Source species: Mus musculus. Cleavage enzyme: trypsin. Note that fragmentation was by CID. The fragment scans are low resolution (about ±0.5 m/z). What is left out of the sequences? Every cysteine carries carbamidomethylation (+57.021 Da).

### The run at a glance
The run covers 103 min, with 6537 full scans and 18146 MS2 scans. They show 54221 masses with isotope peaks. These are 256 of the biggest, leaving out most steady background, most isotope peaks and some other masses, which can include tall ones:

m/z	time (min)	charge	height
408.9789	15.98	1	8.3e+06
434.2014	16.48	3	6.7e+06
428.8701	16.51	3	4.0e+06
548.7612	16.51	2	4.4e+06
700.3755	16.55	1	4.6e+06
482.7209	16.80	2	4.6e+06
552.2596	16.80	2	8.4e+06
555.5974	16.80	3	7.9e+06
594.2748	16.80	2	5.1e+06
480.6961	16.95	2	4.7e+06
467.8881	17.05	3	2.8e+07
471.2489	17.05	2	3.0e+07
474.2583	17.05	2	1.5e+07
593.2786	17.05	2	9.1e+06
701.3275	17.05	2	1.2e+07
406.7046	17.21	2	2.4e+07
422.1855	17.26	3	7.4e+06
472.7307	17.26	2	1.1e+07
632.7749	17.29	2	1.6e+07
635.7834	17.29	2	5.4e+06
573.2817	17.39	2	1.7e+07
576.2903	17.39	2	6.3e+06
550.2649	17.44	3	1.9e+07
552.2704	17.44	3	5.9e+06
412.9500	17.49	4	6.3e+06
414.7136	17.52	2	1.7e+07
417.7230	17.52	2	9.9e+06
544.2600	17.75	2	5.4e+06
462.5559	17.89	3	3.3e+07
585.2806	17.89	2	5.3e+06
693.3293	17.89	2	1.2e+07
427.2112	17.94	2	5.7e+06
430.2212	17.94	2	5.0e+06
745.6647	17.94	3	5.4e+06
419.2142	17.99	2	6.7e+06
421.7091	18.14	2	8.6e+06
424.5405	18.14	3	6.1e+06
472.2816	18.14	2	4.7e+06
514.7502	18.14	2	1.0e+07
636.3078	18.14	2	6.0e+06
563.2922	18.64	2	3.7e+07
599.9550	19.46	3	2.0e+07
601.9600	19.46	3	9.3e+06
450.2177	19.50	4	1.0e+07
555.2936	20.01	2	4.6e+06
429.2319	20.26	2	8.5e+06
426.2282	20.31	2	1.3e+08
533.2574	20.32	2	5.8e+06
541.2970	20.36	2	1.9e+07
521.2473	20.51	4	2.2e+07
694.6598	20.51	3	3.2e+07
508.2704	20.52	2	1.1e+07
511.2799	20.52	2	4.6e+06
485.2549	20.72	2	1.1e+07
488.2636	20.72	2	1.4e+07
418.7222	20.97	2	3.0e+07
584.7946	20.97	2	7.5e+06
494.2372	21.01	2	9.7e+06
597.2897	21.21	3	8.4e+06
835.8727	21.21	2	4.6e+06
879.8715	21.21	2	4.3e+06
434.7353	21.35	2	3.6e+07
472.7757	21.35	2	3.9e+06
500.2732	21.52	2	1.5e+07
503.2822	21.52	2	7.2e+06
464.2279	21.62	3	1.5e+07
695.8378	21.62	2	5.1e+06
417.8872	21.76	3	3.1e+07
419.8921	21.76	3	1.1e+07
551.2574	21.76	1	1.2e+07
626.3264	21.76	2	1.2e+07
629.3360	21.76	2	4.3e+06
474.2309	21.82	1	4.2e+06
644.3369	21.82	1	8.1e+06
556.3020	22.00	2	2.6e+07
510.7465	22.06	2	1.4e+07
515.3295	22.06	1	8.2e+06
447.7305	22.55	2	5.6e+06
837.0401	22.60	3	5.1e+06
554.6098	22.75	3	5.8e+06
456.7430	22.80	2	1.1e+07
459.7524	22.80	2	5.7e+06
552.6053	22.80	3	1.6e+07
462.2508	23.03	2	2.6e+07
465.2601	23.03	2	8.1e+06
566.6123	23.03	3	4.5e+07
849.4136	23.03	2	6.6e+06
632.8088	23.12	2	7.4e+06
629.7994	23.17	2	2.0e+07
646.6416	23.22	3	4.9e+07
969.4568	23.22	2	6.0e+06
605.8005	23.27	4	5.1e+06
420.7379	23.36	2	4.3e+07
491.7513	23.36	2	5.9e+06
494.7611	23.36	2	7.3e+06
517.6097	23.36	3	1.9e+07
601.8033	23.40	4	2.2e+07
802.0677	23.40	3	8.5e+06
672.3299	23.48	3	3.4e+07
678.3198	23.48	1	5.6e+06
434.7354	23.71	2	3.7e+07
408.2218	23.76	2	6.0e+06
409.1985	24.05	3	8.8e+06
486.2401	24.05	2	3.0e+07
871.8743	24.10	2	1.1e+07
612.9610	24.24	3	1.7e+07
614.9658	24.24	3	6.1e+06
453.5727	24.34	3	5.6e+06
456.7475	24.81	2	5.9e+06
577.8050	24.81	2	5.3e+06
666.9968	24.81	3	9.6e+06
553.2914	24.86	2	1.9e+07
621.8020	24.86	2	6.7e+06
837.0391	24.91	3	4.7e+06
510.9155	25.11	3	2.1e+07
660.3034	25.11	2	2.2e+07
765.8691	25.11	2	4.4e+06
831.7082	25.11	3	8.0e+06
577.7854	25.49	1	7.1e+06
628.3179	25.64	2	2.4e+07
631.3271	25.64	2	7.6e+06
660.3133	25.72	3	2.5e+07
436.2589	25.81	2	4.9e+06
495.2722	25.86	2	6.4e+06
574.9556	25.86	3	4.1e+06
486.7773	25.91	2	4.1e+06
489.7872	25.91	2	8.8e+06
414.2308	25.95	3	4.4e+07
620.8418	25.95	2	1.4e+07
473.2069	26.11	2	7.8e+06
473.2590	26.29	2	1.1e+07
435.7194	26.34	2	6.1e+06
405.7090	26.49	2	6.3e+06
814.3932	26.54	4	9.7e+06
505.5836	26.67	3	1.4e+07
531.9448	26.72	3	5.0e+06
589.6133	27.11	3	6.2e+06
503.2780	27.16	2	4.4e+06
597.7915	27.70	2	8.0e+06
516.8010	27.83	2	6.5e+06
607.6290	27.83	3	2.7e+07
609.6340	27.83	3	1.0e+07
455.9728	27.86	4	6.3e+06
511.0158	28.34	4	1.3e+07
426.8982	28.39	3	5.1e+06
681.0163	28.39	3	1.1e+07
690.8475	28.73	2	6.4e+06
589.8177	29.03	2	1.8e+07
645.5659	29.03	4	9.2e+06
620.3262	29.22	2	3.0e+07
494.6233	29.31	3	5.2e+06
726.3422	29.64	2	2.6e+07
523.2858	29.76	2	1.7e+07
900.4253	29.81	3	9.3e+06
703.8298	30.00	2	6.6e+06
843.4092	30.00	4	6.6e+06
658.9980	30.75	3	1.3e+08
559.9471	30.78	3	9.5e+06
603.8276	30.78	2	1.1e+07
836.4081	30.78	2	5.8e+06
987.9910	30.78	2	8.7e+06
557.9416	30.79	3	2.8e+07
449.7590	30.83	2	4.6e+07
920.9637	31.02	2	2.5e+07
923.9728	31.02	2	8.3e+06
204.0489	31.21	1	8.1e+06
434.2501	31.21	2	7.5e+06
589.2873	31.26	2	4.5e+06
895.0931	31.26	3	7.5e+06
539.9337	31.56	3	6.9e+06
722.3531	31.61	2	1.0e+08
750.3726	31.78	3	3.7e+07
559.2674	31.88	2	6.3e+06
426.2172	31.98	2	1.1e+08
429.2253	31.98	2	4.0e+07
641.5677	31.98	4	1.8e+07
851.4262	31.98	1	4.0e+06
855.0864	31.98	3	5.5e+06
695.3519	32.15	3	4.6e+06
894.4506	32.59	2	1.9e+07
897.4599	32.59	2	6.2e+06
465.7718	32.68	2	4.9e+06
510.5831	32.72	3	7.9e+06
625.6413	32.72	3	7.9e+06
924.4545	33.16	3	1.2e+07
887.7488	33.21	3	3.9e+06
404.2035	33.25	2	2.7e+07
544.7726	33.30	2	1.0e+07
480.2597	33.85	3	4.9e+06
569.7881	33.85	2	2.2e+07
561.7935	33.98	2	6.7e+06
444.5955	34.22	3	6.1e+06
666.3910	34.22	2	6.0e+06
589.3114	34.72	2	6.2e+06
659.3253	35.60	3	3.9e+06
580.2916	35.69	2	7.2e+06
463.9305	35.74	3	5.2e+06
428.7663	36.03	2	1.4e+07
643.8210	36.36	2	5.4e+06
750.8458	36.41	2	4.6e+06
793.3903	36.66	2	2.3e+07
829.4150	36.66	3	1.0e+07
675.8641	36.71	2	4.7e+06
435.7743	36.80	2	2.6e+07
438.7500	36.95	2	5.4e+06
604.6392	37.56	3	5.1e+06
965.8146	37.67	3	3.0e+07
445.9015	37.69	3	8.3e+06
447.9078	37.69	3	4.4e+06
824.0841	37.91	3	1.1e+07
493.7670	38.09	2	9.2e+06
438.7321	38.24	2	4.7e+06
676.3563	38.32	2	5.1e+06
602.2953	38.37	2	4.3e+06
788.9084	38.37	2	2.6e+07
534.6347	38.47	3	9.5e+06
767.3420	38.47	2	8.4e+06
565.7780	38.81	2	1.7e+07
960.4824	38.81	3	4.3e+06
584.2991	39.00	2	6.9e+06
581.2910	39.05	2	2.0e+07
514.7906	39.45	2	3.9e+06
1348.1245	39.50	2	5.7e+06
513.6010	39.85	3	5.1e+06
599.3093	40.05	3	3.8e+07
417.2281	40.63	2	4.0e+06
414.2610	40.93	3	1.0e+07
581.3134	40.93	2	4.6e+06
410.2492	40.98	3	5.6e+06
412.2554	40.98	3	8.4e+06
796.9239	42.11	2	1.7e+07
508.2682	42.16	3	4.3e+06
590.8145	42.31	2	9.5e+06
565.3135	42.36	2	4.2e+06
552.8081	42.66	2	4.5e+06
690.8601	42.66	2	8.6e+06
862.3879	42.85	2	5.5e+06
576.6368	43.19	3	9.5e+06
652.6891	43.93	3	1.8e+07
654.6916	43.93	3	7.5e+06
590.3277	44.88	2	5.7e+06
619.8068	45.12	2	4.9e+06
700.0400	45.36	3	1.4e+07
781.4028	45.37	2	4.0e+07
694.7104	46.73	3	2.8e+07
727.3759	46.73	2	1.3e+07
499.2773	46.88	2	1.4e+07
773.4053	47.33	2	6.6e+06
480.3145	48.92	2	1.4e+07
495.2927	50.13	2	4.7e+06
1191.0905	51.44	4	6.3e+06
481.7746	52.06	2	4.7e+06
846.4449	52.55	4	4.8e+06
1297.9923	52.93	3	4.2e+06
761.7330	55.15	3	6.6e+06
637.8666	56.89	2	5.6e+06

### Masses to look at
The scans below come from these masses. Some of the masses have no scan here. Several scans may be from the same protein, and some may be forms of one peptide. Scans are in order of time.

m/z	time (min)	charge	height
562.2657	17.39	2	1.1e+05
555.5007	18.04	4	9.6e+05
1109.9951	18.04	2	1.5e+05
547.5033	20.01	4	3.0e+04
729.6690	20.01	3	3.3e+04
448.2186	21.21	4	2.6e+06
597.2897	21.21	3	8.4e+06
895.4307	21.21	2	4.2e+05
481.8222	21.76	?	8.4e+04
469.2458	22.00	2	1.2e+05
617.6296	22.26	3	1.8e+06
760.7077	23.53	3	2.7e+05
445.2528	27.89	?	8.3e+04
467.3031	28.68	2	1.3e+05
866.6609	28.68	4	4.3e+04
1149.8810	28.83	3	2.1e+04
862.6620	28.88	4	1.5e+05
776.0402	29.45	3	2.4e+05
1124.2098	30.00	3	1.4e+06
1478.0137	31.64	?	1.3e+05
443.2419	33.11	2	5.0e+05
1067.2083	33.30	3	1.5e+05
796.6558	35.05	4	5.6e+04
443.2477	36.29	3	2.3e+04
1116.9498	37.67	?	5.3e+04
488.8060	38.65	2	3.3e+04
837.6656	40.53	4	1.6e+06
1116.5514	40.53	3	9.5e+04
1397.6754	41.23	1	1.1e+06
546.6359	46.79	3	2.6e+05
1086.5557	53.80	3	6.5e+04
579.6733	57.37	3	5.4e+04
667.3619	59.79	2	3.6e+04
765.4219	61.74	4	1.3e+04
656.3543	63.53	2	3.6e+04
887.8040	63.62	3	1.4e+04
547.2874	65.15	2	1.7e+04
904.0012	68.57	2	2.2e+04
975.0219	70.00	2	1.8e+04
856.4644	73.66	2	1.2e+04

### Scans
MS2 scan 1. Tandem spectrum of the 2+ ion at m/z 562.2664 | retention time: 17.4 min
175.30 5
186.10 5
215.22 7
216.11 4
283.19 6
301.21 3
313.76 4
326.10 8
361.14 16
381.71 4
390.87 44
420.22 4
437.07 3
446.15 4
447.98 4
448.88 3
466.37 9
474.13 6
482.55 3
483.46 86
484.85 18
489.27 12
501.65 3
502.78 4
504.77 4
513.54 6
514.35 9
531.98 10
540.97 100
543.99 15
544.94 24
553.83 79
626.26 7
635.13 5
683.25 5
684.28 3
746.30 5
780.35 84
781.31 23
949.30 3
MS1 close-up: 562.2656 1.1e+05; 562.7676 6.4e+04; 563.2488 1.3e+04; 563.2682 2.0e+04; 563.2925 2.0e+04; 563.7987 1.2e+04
Peptide candidates:
  (+43.01)-DGQPGHKGER [70%]
  something unlisted [30%]
Ions assigned: 313.76 (y5++), 326.10 (b3-H2O), 361.14 (y3), 390.87 (y7++), 466.37 (b9-H2O++), 483.46 (y9++), 489.27 (y4), 626.26 (y5), 635.13 (b6), 683.25 (y6), 746.30 (b7-NH3), 780.35 (y7), 781.31 (y7 isotope), 949.30 (b9)

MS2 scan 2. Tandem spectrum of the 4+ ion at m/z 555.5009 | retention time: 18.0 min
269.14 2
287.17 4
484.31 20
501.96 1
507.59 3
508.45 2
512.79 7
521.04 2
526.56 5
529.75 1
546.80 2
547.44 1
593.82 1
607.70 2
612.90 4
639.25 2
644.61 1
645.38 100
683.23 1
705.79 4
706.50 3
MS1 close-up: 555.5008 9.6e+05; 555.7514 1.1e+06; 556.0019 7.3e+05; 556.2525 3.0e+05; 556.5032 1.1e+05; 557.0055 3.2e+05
Peptide candidates: unassigned

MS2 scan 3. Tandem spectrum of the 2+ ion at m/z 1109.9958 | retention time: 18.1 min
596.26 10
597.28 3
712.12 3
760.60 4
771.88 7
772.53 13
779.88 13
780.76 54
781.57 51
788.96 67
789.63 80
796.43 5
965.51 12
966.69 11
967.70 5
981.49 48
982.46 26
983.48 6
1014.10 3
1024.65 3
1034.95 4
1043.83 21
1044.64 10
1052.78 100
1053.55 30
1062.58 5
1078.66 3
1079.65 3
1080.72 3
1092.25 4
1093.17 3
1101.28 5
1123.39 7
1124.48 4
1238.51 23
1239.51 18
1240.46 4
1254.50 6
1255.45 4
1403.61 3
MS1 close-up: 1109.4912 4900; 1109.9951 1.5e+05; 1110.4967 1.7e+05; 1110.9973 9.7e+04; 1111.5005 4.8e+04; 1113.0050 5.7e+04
Peptide candidates: no peptide assigned

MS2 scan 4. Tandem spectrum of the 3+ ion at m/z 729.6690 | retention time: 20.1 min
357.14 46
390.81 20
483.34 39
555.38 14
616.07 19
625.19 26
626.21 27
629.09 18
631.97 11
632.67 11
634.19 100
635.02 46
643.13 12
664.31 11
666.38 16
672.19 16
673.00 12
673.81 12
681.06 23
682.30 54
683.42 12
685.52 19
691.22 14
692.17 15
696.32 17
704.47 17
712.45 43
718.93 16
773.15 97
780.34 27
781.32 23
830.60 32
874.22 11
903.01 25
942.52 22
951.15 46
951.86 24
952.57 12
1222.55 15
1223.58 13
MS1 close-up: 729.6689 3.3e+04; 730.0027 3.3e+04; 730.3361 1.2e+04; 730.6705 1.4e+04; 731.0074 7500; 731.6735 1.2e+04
Peptide candidates:
  DGNPGSDGPPGRDGQPGHKGER [90%]
Ions assigned: 390.81 (y7++), 483.34 (y9++), 625.19 (b7-H2O), 626.21 (y5), 634.19 (y19+++), 643.13 (b7), 682.30 (b8-H2O), 704.47 (b15++), 773.15 (y15++), 780.34 (y7), 830.60 (y16++), 874.22 (y17++), 942.52 (b20++), 951.15 (y19++), 1222.55 (b13), 1223.58 (b13 isotope)

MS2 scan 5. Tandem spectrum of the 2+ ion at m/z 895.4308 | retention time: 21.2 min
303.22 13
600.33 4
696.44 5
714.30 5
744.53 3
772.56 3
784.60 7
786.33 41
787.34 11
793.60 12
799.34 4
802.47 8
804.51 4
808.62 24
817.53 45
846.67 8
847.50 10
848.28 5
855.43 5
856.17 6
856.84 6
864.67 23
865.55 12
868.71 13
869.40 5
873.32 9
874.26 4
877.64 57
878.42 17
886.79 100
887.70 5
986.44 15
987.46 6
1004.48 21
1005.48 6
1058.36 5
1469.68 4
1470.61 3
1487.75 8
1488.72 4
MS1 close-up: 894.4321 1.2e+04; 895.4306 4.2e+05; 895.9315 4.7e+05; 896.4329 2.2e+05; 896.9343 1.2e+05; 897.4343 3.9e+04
Peptide candidates:
  GETGLRGDTGNTGRDGAR [90%]
Ions assigned: 303.22 (y3), 744.53 (b15++), 786.33 (b8), 787.34 (b8 isotope), 793.60 (y16-H2O++), 802.47 (y16++), 808.62 (b17++), 869.40 (b9-H2O), 886.79 (p-H2O++), 986.44 (y10-H2O), 1004.48 (y10), 1005.48 (y10 isotope), 1469.68 (b15-H2O), 1487.75 (b15), 1488.72 (b15 isotope)

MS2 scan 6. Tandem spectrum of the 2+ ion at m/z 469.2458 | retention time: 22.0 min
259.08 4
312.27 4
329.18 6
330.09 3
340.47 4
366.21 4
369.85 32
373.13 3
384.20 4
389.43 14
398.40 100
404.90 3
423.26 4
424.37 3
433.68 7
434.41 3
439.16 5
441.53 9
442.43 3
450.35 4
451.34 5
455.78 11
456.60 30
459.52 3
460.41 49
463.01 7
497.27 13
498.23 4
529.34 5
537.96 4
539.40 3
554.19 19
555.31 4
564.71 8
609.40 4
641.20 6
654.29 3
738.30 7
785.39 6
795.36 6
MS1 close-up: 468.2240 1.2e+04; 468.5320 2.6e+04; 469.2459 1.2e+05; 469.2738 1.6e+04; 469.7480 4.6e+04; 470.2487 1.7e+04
Peptide candidates:
  AAGPSGPAGPR [99%]
Ions assigned: 329.18 (y3), 366.21 (b5-H2O), 369.85 (y8++), 384.20 (b5), 389.43 (y9-H2O++), 398.40 (y9++), 433.68 (y10++), 460.41 (p-H2O++), 497.27 (y5), 498.23 (y5 isotope), 554.19 (y6), 555.31 (y6 isotope), 641.20 (y7), 738.30 (y8), 795.36 (y9)

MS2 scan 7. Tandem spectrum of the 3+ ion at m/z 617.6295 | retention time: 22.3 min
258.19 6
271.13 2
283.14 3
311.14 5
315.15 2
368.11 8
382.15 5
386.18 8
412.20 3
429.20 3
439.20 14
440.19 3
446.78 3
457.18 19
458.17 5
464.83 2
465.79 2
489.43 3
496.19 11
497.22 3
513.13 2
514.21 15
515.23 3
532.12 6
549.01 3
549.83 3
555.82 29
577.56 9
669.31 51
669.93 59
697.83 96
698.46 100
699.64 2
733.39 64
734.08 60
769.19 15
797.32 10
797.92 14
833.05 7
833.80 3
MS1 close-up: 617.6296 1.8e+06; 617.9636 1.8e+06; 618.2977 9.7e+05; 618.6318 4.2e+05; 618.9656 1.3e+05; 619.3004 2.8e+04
Peptide candidates:
  GEAGAAGPSGPAGPRGSP(+15.99)GER [15%]
  GEAGAAGPSGPAGP(+15.99)RGSPGER [10%]
  something unlisted [75%]
The site of the modification is ambiguous.
Ions assigned under the best match: 258.19 (b3), 315.15 (b4), 368.11 (b5-H2O), 386.18 (b5), 439.20 (b6-H2O), 440.19 (b6-H2O isotope), 457.18 (b6), 458.17 (b6 isotope), 464.83 (y9++), 496.19 (b7-H2O), 497.22 (b7-H2O isotope), 514.21 (b7), 515.23 (b7 isotope), 549.01 (y11++), 555.82 (y19+++), 577.56 (y12++), 669.31 (y14++), 697.83 (y15++), 733.39 (y16++), 769.19 (y17++), 797.32 (y18++), 833.05 (y19++)

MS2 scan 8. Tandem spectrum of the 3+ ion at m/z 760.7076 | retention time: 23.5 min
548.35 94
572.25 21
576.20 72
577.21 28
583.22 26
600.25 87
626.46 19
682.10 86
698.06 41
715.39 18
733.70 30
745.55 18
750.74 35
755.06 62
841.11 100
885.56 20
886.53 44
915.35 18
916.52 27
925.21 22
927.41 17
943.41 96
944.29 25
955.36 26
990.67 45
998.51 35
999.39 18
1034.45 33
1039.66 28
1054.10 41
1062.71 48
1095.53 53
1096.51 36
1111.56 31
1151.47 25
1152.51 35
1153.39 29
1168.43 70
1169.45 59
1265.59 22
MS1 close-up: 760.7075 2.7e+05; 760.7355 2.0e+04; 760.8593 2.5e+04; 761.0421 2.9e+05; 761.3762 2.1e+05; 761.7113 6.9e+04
Peptide candidates:
  RGSP(+15.99)GEAGSAGPAGPP(+15.99)GLRGSP(+15.99)GSR [70%]
  something unlisted [30%]
Ions assigned: 572.25 (a6), 576.20 (y6), 577.21 (y6 isotope), 583.22 (b6-NH3), 600.25 (b6), 698.06 (y15++), 715.39 (y7-NH3), 733.70 (y16++), 755.06 (p-H2O+++), 841.11 (y19++), 885.56 (y9-NH3), 886.53 (b10), 915.35 (a11), 925.21 (b21++ or y21-H2O++), 943.41 (b11), 944.29 (b11 isotope), 990.67 (y22++), 1034.45 (y23++), 1062.71 (y24++), 1111.56 (b13), 1168.43 (b14), 1265.59 (b15)

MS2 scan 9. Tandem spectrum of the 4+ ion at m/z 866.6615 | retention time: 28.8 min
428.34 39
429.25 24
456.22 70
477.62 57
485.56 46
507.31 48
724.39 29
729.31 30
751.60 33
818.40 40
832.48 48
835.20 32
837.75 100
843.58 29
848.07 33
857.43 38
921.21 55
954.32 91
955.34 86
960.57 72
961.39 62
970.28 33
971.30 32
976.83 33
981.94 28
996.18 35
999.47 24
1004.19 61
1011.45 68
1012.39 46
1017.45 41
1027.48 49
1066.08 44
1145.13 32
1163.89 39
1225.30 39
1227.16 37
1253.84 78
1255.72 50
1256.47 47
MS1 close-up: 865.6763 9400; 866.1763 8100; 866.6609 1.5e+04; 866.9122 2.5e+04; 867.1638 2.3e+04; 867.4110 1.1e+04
Peptide candidates: unidentified

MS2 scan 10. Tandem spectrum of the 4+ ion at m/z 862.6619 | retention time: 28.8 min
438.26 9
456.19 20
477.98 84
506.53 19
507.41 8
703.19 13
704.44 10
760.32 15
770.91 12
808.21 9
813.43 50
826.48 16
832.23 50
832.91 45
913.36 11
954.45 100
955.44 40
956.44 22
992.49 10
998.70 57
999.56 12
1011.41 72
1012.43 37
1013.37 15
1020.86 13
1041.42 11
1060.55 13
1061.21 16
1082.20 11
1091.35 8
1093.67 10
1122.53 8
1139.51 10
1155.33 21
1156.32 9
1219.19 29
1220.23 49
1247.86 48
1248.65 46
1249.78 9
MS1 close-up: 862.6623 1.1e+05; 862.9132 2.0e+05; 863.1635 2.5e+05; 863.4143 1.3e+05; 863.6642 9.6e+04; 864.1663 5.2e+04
Peptide candidates:
  GLVGEP(+15.99)GPAGSKGESGNKGEP(+15.99)GSVGAQGPPGPSGEEGK [35%]
  something unlisted [65%]
Ions assigned: 438.26 (b5-H2O), 456.19 (b5), 477.98 (y10++), 703.19 (y7), 760.32 (y8), 813.43 (b27+++), 832.23 (b28+++), 913.36 (b20++), 954.45 (y10), 955.44 (y10 isotope), 1011.41 (y11), 1012.43 (y11 isotope), 1041.42 (b23++ or y34+++), 1082.20 (b24-H2O++ or b36+++), 1091.35 (b24++), 1122.53 (y12-NH3), 1139.51 (y12), 1155.33 (b26++), 1219.19 (b27++), 1247.86 (b28++)

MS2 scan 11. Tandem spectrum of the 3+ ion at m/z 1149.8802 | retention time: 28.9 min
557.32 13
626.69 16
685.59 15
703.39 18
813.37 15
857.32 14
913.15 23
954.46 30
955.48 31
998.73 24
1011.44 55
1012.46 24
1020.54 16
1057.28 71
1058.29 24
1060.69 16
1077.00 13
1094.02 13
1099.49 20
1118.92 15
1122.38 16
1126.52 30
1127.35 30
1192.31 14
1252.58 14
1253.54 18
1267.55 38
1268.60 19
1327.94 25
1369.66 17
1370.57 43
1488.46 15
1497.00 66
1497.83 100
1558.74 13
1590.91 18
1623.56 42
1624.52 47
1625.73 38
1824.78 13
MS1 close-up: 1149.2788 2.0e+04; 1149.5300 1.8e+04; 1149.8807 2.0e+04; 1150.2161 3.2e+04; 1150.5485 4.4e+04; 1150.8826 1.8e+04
Peptide candidates:
  GLVGEP(+15.99)GPAGSKGESGNKGEP(+15.99)GSVGAQGPPGPSGEEGK [30%]
  something unlisted [70%]
Ions assigned: 626.69 (b14++), 703.39 (y7), 813.37 (b27+++), 857.32 (y9), 913.15 (b20++), 954.46 (y10), 1011.44 (y11), 1012.46 (y11 isotope), 1252.58 (b14), 1267.55 (y14), 1268.60 (y14 isotope), 1327.94 (y29++), 1497.00 (y33++), 1623.56 (y18), 1624.52 (y18 isotope), 1824.78 (b20)

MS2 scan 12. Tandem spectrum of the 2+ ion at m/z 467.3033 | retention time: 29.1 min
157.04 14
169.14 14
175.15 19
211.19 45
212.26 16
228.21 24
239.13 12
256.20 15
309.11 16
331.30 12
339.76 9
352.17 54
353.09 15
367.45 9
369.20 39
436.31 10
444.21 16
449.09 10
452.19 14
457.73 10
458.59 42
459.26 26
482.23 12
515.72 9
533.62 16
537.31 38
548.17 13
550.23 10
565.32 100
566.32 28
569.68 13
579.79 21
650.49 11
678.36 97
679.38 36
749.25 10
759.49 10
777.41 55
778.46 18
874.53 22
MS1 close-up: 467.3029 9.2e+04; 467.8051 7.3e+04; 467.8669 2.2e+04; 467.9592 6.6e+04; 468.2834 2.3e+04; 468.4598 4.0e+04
Peptide candidates:
  RVPVIPPR [99%]
Ions assigned: 157.04 (y1-H2O), 175.15 (y1), 228.21 (a2), 239.13 (b2-NH3), 256.20 (b2), 339.76 (y6++), 352.17 (y3-NH3), 369.20 (y3), 452.19 (b4), 458.59 (p-H2O++), 482.23 (y4), 565.32 (b5), 566.32 (b5 isotope), 678.36 (y6), 679.38 (y6 isotope), 759.49 (b7), 777.41 (y7), 778.46 (y7 isotope)

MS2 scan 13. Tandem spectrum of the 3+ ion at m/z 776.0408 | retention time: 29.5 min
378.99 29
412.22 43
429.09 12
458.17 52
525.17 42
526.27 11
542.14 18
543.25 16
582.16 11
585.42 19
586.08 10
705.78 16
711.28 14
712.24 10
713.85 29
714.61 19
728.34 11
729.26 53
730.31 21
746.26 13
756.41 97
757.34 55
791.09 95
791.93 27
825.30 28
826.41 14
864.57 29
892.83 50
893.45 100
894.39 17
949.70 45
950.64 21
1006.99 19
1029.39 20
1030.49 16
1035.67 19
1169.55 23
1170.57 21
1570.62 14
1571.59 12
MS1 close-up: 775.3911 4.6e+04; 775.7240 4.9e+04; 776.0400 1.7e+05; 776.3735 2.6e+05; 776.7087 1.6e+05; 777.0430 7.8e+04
Peptide candidates:
  GEAGNIGFP(+15.99)GP(+15.99)KGPSGDP(+15.99)GKPGER [35%]
  something unlisted [65%]
Ions assigned: 378.99 (y7++), 429.09 (b5), 458.17 (y4), 525.17 (b6-NH3), 526.27 (b6-NH3 isotope), 542.14 (b6), 582.16 (b7-NH3), 585.42 (y12++), 705.78 (y14++), 728.34 (b16++ or b8-H2O), 729.26 (b8-NH3), 730.31 (b8-NH3 isotope), 746.26 (b8), 756.41 (y7), 757.34 (y7 isotope), 791.09 (y16++), 864.57 (y17++), 892.83 (y18++), 949.70 (y19++), 1006.99 (y20++), 1029.39 (b11), 1030.49 (b11 isotope), 1169.55 (y12), 1170.57 (y12 isotope), 1570.62 (b17), 1571.59 (b17 isotope)

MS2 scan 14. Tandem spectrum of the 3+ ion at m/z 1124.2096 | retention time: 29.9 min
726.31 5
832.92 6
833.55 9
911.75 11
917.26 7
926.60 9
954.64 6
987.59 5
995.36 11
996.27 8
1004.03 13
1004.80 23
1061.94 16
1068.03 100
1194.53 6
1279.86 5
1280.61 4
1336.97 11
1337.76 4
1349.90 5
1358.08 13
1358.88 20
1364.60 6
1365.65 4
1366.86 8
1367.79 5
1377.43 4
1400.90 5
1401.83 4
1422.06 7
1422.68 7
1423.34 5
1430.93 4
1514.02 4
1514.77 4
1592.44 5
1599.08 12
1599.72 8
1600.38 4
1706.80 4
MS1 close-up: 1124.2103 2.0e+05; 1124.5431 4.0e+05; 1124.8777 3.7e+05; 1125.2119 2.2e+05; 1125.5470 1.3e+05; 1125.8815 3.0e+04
Peptide candidates:
  GIP(+15.99)GAVGAP(+15.99)GPAGASGDRGEAGAAGPSGPAGPRGSP(+15.99)GER [30%]
  something unlisted [70%]
Ions assigned: 832.92 (y19++), 911.75 (y31+++), 995.36 (y22-H2O++ or y22-NH3++), 1004.03 (y22++), 1358.08 (y31-H2O++ or y31-NH3++), 1364.60 (b17), 1365.65 (b17 isotope), 1366.86 (y31++), 1430.93 (y33++), 1599.08 (b38++), 1706.80 (b20)

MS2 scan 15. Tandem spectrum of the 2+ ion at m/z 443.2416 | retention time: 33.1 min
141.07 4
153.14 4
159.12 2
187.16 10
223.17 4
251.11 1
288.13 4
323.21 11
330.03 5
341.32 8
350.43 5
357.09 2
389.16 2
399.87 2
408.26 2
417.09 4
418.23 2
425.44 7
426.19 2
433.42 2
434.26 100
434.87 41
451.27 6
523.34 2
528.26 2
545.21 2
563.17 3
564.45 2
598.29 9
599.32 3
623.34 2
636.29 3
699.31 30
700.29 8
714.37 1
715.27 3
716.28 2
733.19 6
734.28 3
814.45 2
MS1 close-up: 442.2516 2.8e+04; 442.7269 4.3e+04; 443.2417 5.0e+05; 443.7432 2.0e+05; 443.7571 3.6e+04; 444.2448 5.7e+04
Peptide candidates:
  ADTFQGLK(+6.02) [99%]
Ions assigned: 153.14 (y1), 159.12 (a2), 187.16 (b2), 288.13 (b3), 323.21 (y3), 417.09 (b4-H2O), 434.26 (p-H2O++), 451.27 (y4), 545.21 (b5-H2O), 563.17 (b5), 598.29 (y5), 599.32 (y5 isotope), 699.31 (y6), 700.29 (y6 isotope), 715.27 (b7-H2O), 733.19 (b7), 734.28 (b7 isotope), 814.45 (y7)

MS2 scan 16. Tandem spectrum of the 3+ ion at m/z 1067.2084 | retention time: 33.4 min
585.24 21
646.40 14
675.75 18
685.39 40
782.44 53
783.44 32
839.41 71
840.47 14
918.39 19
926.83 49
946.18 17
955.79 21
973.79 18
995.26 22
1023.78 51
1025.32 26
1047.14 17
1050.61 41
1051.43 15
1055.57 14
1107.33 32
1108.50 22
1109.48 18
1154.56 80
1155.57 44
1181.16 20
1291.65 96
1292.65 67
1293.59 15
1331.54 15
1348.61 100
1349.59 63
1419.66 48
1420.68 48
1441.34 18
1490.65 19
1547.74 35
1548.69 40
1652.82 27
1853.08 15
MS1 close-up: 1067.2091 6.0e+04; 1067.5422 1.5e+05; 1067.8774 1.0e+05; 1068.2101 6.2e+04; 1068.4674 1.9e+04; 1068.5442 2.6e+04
Peptide candidates: none found

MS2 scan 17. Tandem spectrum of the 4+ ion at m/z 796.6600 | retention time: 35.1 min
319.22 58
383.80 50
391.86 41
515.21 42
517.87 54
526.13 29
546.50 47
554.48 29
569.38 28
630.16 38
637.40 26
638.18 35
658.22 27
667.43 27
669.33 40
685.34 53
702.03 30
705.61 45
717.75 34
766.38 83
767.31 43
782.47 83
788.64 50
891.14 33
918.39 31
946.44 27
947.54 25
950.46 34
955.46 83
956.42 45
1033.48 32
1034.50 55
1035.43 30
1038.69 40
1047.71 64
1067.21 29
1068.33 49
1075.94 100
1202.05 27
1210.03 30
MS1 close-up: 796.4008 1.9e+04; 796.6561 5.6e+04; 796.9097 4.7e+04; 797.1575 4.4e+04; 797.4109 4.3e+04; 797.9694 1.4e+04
Peptide candidates:
  GTKGPKGENGIVGPTGSVGAAGPSGPNGPP(+15.99)GPVGSR [15%]
  GTKGPKGENGIVGP(+15.99)TGSVGAAGPSGPNGPPGPVGSR [5%]
  GTKGP(+15.99)KGENGIVGPTGSVGAAGPSGPNGPPGPVGSR [5%]
  something unlisted [75%]
The site of the modification is ambiguous.
Ions assigned under the best match: 319.22 (y3), 391.86 (y8++), 515.21 (y5), 526.13 (y11++), 546.50 (b18+++), 554.48 (y12++), 569.38 (b6), 667.43 (y7-H2O), 685.34 (y7), 782.47 (y8), 918.39 (b21++), 946.44 (y22++), 1202.05 (b28++)

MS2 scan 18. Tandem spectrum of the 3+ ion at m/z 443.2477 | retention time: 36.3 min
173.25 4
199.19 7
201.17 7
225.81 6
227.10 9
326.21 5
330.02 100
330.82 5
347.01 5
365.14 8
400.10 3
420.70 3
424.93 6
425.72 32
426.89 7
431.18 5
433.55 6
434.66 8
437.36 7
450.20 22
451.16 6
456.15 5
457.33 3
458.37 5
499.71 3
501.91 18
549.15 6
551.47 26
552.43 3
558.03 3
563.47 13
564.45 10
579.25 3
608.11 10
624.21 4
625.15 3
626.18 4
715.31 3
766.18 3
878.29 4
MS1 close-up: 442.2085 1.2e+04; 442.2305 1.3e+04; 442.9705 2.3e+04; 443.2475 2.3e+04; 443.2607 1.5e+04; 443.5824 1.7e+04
Peptide candidates:
  AEDK(+6.02)EWIPVTK(+6.02) [98%]
Ions assigned: 173.25 (a2), 201.17 (b2), 450.20 (b4 or y4), 563.47 (y5), 579.25 (b5)

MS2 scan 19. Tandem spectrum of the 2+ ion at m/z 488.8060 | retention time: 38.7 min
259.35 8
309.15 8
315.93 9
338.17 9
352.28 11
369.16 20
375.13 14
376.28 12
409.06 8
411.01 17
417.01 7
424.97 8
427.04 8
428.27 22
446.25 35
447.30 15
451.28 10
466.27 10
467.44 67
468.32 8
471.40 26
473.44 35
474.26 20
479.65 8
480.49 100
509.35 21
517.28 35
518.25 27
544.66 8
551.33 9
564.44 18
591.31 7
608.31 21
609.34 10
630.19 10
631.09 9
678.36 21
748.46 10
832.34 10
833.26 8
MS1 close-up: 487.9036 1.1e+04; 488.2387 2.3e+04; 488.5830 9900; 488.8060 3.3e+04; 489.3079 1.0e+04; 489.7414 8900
Peptide candidates: not identified

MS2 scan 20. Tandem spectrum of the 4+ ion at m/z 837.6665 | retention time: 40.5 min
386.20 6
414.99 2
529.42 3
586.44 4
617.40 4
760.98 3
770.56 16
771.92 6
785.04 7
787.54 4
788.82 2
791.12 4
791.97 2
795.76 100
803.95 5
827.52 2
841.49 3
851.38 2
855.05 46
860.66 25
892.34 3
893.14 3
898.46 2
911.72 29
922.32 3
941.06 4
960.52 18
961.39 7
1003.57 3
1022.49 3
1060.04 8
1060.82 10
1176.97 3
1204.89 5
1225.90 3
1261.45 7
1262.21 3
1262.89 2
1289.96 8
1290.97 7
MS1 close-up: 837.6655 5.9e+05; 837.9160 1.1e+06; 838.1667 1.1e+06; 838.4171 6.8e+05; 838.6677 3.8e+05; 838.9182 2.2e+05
Peptide candidates:
  GLP(+15.99)GEFGLP(+15.99)GPAGPRGERGTP(+15.99)GESGAAGPSGPIGSR [30%]
  something unlisted [70%]
Ions assigned: 529.42 (y5), 586.44 (y6), 617.40 (b6), 770.56 (y8), 787.54 (b8), 827.52 (y9), 898.46 (y10), 960.52 (y31+++), 1261.45 (b27++), 1289.96 (b28++)

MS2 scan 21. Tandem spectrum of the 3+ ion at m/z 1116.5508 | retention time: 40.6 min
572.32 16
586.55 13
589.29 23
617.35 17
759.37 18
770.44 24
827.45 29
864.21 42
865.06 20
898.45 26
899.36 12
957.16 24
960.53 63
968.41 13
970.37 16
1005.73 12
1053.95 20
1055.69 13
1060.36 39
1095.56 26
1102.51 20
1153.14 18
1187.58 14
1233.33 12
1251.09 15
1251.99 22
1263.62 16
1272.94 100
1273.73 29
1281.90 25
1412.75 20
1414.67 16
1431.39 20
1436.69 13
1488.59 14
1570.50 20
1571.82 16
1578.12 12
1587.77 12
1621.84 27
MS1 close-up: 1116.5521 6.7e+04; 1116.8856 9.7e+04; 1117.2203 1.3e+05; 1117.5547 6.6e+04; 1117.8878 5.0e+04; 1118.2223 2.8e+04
Peptide candidates: unassigned

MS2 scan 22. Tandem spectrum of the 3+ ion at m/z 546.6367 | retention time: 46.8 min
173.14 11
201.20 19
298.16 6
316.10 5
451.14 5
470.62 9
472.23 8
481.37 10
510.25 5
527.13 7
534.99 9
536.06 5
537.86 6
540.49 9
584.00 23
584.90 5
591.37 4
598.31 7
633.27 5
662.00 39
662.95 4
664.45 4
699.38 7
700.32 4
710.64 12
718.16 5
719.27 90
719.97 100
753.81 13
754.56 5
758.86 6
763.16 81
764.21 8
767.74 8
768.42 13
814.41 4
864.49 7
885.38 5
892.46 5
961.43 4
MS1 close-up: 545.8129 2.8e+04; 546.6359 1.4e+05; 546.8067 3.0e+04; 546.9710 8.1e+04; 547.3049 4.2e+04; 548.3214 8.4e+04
Compared with scan 15, the neutral mass is about 752.42 Da heavier. Shared peaks include scan 15's y4, y5, y6 and y7.
Peptide candidates:
  LSDGVFK(+6.02)ADTFQGLK(+6.02) [99%]
Ions assigned: 173.14 (a2), 201.20 (b2), 298.16 (b3-H2O), 316.10 (b3), 451.14 (y4), 470.62 (b9++), 472.23 (b5), 510.25 (y9++), 584.00 (y10++), 598.31 (y5), 633.27 (y11++), 662.00 (y12++), 699.38 (y6), 700.32 (y6 isotope), 710.64 (y13-H2O++), 719.27 (y13++), 763.16 (y14++), 814.41 (y7), 885.38 (y8)

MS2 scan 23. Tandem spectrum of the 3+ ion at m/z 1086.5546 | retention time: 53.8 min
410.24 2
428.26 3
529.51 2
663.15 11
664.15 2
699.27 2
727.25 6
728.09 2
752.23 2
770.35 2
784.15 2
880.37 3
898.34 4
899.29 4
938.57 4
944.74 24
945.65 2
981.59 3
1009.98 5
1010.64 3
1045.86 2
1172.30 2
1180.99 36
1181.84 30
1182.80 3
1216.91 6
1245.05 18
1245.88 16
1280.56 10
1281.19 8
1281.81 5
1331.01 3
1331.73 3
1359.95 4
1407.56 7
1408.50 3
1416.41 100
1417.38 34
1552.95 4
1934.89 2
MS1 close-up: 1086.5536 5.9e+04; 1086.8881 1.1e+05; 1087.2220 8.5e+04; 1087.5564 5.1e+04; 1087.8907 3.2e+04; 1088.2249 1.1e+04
Peptide candidates:
  GPSGEP(+15.99)GTAGAP(+15.99)GTAGPQGLLGAPGILGLP(+15.99)GSRGER [30%]
  GPSGEP(+15.99)GTAGAP(+15.99)GTAGPQGLLGAP(+15.99)GILGLPGSRGER [10%]
  something unlisted [60%]
The site of the modification is ambiguous.
Ions assigned under the best match: 410.24 (b5-H2O), 428.26 (b5), 663.15 (y13++), 699.27 (b8), 727.25 (y15++), 770.35 (b9), 880.37 (b11-H2O), 898.34 (b11), 944.74 (y9), 945.65 (y9 isotope), 1009.98 (y21++), 1180.99 (y25++), 1245.05 (y27++), 1280.56 (y28++), 1331.01 (y29++)

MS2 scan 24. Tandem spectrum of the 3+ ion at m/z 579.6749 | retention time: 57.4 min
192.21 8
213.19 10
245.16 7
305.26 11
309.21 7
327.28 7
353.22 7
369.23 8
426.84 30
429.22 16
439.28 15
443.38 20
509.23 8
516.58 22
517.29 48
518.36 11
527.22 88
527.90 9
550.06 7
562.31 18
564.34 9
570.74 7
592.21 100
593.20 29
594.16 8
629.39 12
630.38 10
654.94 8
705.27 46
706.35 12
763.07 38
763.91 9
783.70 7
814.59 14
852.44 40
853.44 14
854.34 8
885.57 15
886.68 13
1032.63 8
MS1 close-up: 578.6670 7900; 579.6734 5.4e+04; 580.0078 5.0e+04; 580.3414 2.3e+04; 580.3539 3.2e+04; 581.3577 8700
Peptide candidates:
  VLGK(+6.02)LPSLAFLYM(+15.99)EK(+6.02) [99%]
Ions assigned: 213.19 (b2), 353.22 (y5++), 426.84 (y6++), 429.22 (y3), 443.38 (b9++), 517.29 (b5 or b10++), 562.31 (y9++), 564.34 (b11-H2O++), 592.21 (y4), 593.20 (y4 isotope), 654.94 (b12++), 705.27 (y5), 706.35 (y5 isotope), 763.07 (y13++), 814.59 (b8), 852.44 (y6), 853.44 (y6 isotope), 885.57 (b9), 1032.63 (b10)

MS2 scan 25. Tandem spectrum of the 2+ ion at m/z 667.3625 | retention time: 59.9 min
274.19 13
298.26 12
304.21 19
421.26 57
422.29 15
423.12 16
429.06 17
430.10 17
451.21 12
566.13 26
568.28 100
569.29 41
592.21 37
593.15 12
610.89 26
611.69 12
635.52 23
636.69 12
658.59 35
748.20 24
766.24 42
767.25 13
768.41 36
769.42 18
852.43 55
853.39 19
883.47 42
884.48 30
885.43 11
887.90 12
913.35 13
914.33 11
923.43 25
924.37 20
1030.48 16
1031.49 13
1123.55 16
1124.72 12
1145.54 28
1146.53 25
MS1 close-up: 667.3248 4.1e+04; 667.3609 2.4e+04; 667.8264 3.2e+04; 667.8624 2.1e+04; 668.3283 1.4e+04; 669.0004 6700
Against scan 24, the neutral mass is about 403.29 Da lighter. The peaks in common include that scan's y3, y4 and y6.
Peptide candidates:
  LPSLAFLYM(+15.99)EK(+6.02) [99%]
Ions assigned: 298.26 (b3), 429.06 (y3), 592.21 (y4), 593.15 (y4 isotope), 610.89 (y10++), 658.59 (p-H2O++), 852.43 (y6), 853.39 (y6 isotope), 923.43 (y7), 1123.55 (y9), 1124.72 (y9 isotope)

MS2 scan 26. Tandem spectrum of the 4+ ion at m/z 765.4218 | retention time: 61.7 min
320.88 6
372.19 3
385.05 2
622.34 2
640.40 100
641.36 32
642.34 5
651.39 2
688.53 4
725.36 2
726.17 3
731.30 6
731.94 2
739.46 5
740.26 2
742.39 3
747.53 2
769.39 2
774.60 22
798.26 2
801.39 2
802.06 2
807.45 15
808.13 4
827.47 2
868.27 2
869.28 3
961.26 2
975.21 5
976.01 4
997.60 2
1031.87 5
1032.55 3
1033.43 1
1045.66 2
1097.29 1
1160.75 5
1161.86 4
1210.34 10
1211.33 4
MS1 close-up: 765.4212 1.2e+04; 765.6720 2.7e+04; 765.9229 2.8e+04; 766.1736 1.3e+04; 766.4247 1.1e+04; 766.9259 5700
Peptide candidates:
  VLGKLPSLAFLYM(+15.99)EKNQLEEVPSALPR [90%]
Ions assigned: 320.88 (y6++), 622.34 (y6-H2O), 640.40 (y6), 641.36 (y6 isotope), 739.46 (y7), 807.45 (b21+++), 975.21 (b17++), 997.60 (y9), 1031.87 (b18++), 1160.75 (b20++), 1210.34 (b21++)

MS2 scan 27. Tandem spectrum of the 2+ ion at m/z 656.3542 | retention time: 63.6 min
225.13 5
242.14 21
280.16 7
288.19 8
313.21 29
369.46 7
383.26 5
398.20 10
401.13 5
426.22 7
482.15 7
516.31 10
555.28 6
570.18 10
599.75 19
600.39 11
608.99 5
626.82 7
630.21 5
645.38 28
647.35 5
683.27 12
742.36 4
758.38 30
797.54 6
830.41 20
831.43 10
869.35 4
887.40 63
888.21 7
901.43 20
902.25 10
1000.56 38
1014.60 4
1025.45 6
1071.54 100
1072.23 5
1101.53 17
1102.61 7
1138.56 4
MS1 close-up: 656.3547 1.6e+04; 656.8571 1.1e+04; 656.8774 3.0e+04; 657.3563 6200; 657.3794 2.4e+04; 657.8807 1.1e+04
Compared with scan 25, the neutral mass is about 22.02 Da lighter. Moved by the same mass, divided by the ion's charge: that scan's y4 to 570.18, y6 to 830.41, y7 to 901.43, y9 to 1101.53, y10++ to 599.75.
Peptide candidates:
  LPSLAFLYMEK [99%]
Ions assigned: 280.16 (b3-H2O), 383.26 (a4), 482.15 (b5), 570.18 (y4), 599.75 (y10++), 647.35 (p-H2O++), 683.27 (y5), 742.36 (b7), 830.41 (y6), 831.43 (y6 isotope), 887.40 (b8-H2O), 888.21 (b8-H2O isotope), 901.43 (y7), 902.25 (y7 isotope), 1014.60 (y8), 1101.53 (y9), 1102.61 (y9 isotope)

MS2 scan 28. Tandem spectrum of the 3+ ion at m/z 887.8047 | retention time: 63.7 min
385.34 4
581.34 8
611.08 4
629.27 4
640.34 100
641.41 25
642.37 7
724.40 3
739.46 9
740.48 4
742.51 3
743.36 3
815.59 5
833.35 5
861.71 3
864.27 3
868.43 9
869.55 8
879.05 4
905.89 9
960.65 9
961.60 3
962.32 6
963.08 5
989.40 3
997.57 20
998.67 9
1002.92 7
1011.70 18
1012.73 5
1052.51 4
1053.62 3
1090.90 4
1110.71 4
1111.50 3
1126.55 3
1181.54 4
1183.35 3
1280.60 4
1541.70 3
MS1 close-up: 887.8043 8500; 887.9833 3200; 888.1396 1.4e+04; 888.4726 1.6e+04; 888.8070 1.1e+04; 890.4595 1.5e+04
Against scan 26, the neutral mass is about 397.27 Da lighter. The peaks in common include that scan's y6, y7 and y9. Moved by the same mass, divided by the ion's charge: scan 26's b20++ to 962.32 (b16++ here), b21++ to 1011.70 (b17++ here).
Peptide candidates:
  LPSLAFLYM(+15.99)EKNQLEEVPSALPR [99%]
Ions assigned: 385.34 (y3), 629.27 (b6), 640.34 (y6), 641.41 (y6 isotope), 724.40 (b7-H2O), 739.46 (y7), 740.48 (y7 isotope), 742.51 (b7), 868.43 (y8), 879.05 (y15++), 960.65 (y16++), 962.32 (b16++), 997.57 (y9), 998.67 (y9 isotope), 1011.70 (b17++), 1052.51 (b9), 1053.62 (b9 isotope), 1090.90 (y18++), 1110.71 (y10), 1181.54 (b10)

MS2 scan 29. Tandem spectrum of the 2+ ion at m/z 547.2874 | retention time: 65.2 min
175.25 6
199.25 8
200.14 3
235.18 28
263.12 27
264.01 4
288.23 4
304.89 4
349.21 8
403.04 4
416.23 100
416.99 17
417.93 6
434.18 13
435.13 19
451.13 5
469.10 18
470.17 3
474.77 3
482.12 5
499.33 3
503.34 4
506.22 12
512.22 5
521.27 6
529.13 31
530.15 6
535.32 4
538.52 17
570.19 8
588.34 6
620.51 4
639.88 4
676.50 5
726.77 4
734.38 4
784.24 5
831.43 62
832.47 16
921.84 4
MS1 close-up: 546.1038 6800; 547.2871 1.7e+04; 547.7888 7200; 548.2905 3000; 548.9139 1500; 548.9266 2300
Peptide candidates:
  DFPN(+0.98)LAFIR [90%]
Ions assigned: 175.25 (y1), 235.18 (a2), 263.12 (b2), 288.23 (y2), 416.23 (y7++), 435.13 (y3), 506.22 (y4), 538.52 (p-H2O++), 570.19 (b5-H2O), 588.34 (b5), 734.38 (y6), 831.43 (y7), 832.47 (y7 isotope)

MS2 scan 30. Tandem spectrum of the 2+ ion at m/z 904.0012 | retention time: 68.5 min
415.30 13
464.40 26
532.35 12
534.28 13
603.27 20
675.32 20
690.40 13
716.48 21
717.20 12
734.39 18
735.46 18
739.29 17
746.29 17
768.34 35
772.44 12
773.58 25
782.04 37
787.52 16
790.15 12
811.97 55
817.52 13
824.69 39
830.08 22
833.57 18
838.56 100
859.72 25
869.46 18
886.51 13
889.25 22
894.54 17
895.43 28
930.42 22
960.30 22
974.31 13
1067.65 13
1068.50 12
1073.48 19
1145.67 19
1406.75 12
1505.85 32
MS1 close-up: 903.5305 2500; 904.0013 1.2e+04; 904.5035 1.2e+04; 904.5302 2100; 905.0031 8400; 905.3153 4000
Peptide candidates:
  LAPDYDALDVANK(+6.02)IGII [99%]
Ions assigned: 415.30 (y4), 532.35 (y5-NH3 or a5), 675.32 (b6), 716.48 (y7-H2O), 734.39 (y7), 746.29 (b7), 782.04 (b15++), 811.97 (y15++), 833.57 (y8), 838.56 (b16++ or y16-H2O++), 974.31 (b9), 1073.48 (b10), 1505.85 (b14)

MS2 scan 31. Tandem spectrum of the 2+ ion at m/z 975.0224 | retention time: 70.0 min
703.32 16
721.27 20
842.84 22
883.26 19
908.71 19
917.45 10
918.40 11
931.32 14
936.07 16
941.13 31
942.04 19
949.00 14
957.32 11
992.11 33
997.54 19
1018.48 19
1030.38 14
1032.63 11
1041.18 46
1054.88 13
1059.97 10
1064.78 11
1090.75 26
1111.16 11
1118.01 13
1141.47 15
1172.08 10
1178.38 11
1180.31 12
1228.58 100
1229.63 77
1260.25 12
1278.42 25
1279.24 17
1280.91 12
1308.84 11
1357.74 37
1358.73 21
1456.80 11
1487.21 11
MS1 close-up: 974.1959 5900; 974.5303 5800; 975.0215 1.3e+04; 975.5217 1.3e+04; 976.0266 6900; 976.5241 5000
Peptide candidates:
  TYLDVEPITGFTLQFAK(+6.02) [90%]
Ions assigned: 703.32 (b6-H2O), 721.27 (b6), 842.84 (y15++), 917.45 (y8), 931.32 (b8), 1018.48 (y9), 1032.63 (b9), 1228.58 (y11), 1229.63 (y11 isotope), 1357.74 (y12), 1358.73 (y12 isotope), 1456.80 (y13)

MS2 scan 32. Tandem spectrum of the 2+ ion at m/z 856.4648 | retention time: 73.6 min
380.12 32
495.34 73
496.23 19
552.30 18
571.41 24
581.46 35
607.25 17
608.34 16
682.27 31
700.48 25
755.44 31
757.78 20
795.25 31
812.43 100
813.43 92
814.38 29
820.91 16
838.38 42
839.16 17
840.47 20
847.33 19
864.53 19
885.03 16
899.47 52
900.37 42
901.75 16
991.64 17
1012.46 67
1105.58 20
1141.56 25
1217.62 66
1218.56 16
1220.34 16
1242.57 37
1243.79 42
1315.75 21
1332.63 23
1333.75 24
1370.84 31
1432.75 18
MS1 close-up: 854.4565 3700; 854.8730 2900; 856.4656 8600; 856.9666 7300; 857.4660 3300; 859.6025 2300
Peptide candidates:
  DLLQTELSGFLDVQK(+6.02) [99%]
Ions assigned: 380.12 (y3), 495.34 (y4), 496.23 (y4 isotope), 571.41 (b5 or y10++), 682.27 (b6-H2O), 700.48 (b6), 755.44 (y6), 812.43 (y7), 847.33 (p-H2O++), 899.47 (y8), 1012.46 (y9), 1141.56 (y10), 1217.62 (b11), 1218.56 (b11 isotope), 1242.57 (y11), 1315.75 (b12-NH3), 1332.63 (b12), 1333.75 (b12 isotope), 1370.84 (y12)

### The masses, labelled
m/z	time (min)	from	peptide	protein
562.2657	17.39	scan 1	(+43.01)-DGQPGHKGER (uncertain)	Col1a2, if the peptide is right
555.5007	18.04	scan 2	unlabelled	-
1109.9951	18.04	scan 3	unlabelled	-
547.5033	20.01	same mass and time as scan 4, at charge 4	DGNPGSDGPPGRDGQPGHKGER	Col1a2
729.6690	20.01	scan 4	DGNPGSDGPPGRDGQPGHKGER	Col1a2
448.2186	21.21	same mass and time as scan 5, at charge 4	GETGLRGDTGNTGRDGAR	Col1a2
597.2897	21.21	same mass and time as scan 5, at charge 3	GETGLRGDTGNTGRDGAR	Col1a2
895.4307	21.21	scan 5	GETGLRGDTGNTGRDGAR	Col1a2
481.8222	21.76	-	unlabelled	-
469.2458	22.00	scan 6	AAGPSGPAGPR	Col1a2
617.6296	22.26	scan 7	GEAGAAGPSGPAGPRGSP(+15.99)GER (only a guess)	Col1a2, if the peptide is right
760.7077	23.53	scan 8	RGSP(+15.99)GEAGSAGPAGPP(+15.99)GLRGSP(+15.99)GSR (uncertain)	Col1a2, if the peptide is right
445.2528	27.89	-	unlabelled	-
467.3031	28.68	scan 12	RVPVIPPR	Prelp
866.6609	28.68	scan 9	unlabelled	-
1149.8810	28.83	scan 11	GLVGEP(+15.99)GPAGSKGESGNKGEP(+15.99)GSVGAQGPPGPSGEEGK (only a guess)	Col1a2, if the peptide is right
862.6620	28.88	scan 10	GLVGEP(+15.99)GPAGSKGESGNKGEP(+15.99)GSVGAQGPPGPSGEEGK (only a guess)	Col1a2, if the peptide is right
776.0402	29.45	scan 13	GEAGNIGFP(+15.99)GP(+15.99)KGPSGDP(+15.99)GKPGER (only a guess)	Col1a2, if the peptide is right
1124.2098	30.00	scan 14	GIP(+15.99)GAVGAP(+15.99)GPAGASGDRGEAGAAGPSGPAGPRGSP(+15.99)GER (only a guess)	Col1a2, if the peptide is right
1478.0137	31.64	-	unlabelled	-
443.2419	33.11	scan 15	ADTFQGLK(+6.02)	Prelp
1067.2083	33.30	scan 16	unlabelled	-
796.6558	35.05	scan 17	GTKGPKGENGIVGPTGSVGAAGPSGPNGPP(+15.99)GPVGSR (only a guess)	Col1a2, if the peptide is right
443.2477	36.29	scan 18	AEDK(+6.02)EWIPVTK(+6.02)	Rps2
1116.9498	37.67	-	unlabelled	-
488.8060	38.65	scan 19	unlabelled	-
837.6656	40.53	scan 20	GLP(+15.99)GEFGLP(+15.99)GPAGPRGERGTP(+15.99)GESGAAGPSGPIGSR (only a guess)	Col1a2, if the peptide is right
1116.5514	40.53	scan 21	unlabelled	-
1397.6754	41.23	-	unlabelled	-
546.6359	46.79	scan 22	LSDGVFK(+6.02)ADTFQGLK(+6.02)	Prelp
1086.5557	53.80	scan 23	GPSGEP(+15.99)GTAGAP(+15.99)GTAGPQGLLGAPGILGLP(+15.99)GSRGER (only a guess)	Col1a2, if the peptide is right
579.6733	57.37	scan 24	VLGK(+6.02)LPSLAFLYM(+15.99)EK(+6.02)	Prelp
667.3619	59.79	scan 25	LPSLAFLYM(+15.99)EK(+6.02)	Prelp
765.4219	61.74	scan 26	VLGKLPSLAFLYM(+15.99)EKNQLEEVPSALPR	Prelp
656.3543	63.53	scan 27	LPSLAFLYMEK	Prelp
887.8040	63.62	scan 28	LPSLAFLYM(+15.99)EKNQLEEVPSALPR	Prelp
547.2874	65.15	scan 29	DFPN(+0.98)LAFIR	Prelp
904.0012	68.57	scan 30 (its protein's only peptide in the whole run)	LAPDYDALDVANK(+6.02)IGII	Rpl23a (rests on one peptide)
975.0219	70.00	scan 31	TYLDVEPITGFTLQFAK(+6.02)	Cd36
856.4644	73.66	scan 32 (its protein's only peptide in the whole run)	DLLQTELSGFLDVQK(+6.02)	S100a1 (rests on one peptide)

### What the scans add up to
- Scans 4, 5 and 6: 3 peptides of Collagen alpha-2(I) chain (Col1a2, Q01149). These scans cover residues 664-681, 704-714 and 933-954 of its 1372 residues. Scans 1, 7, 8, 10, 11, 13, 14, 17, 20 and 23 may belong here too.
- Scans 12, 15, 22, 24, 25, 26, 27, 28 and 29: 8 peptides of Prolargin (Prelp, Q9JK53). These scans cover residues 92-99, 141-167, 203-217 and 260-268 of its 378 residues.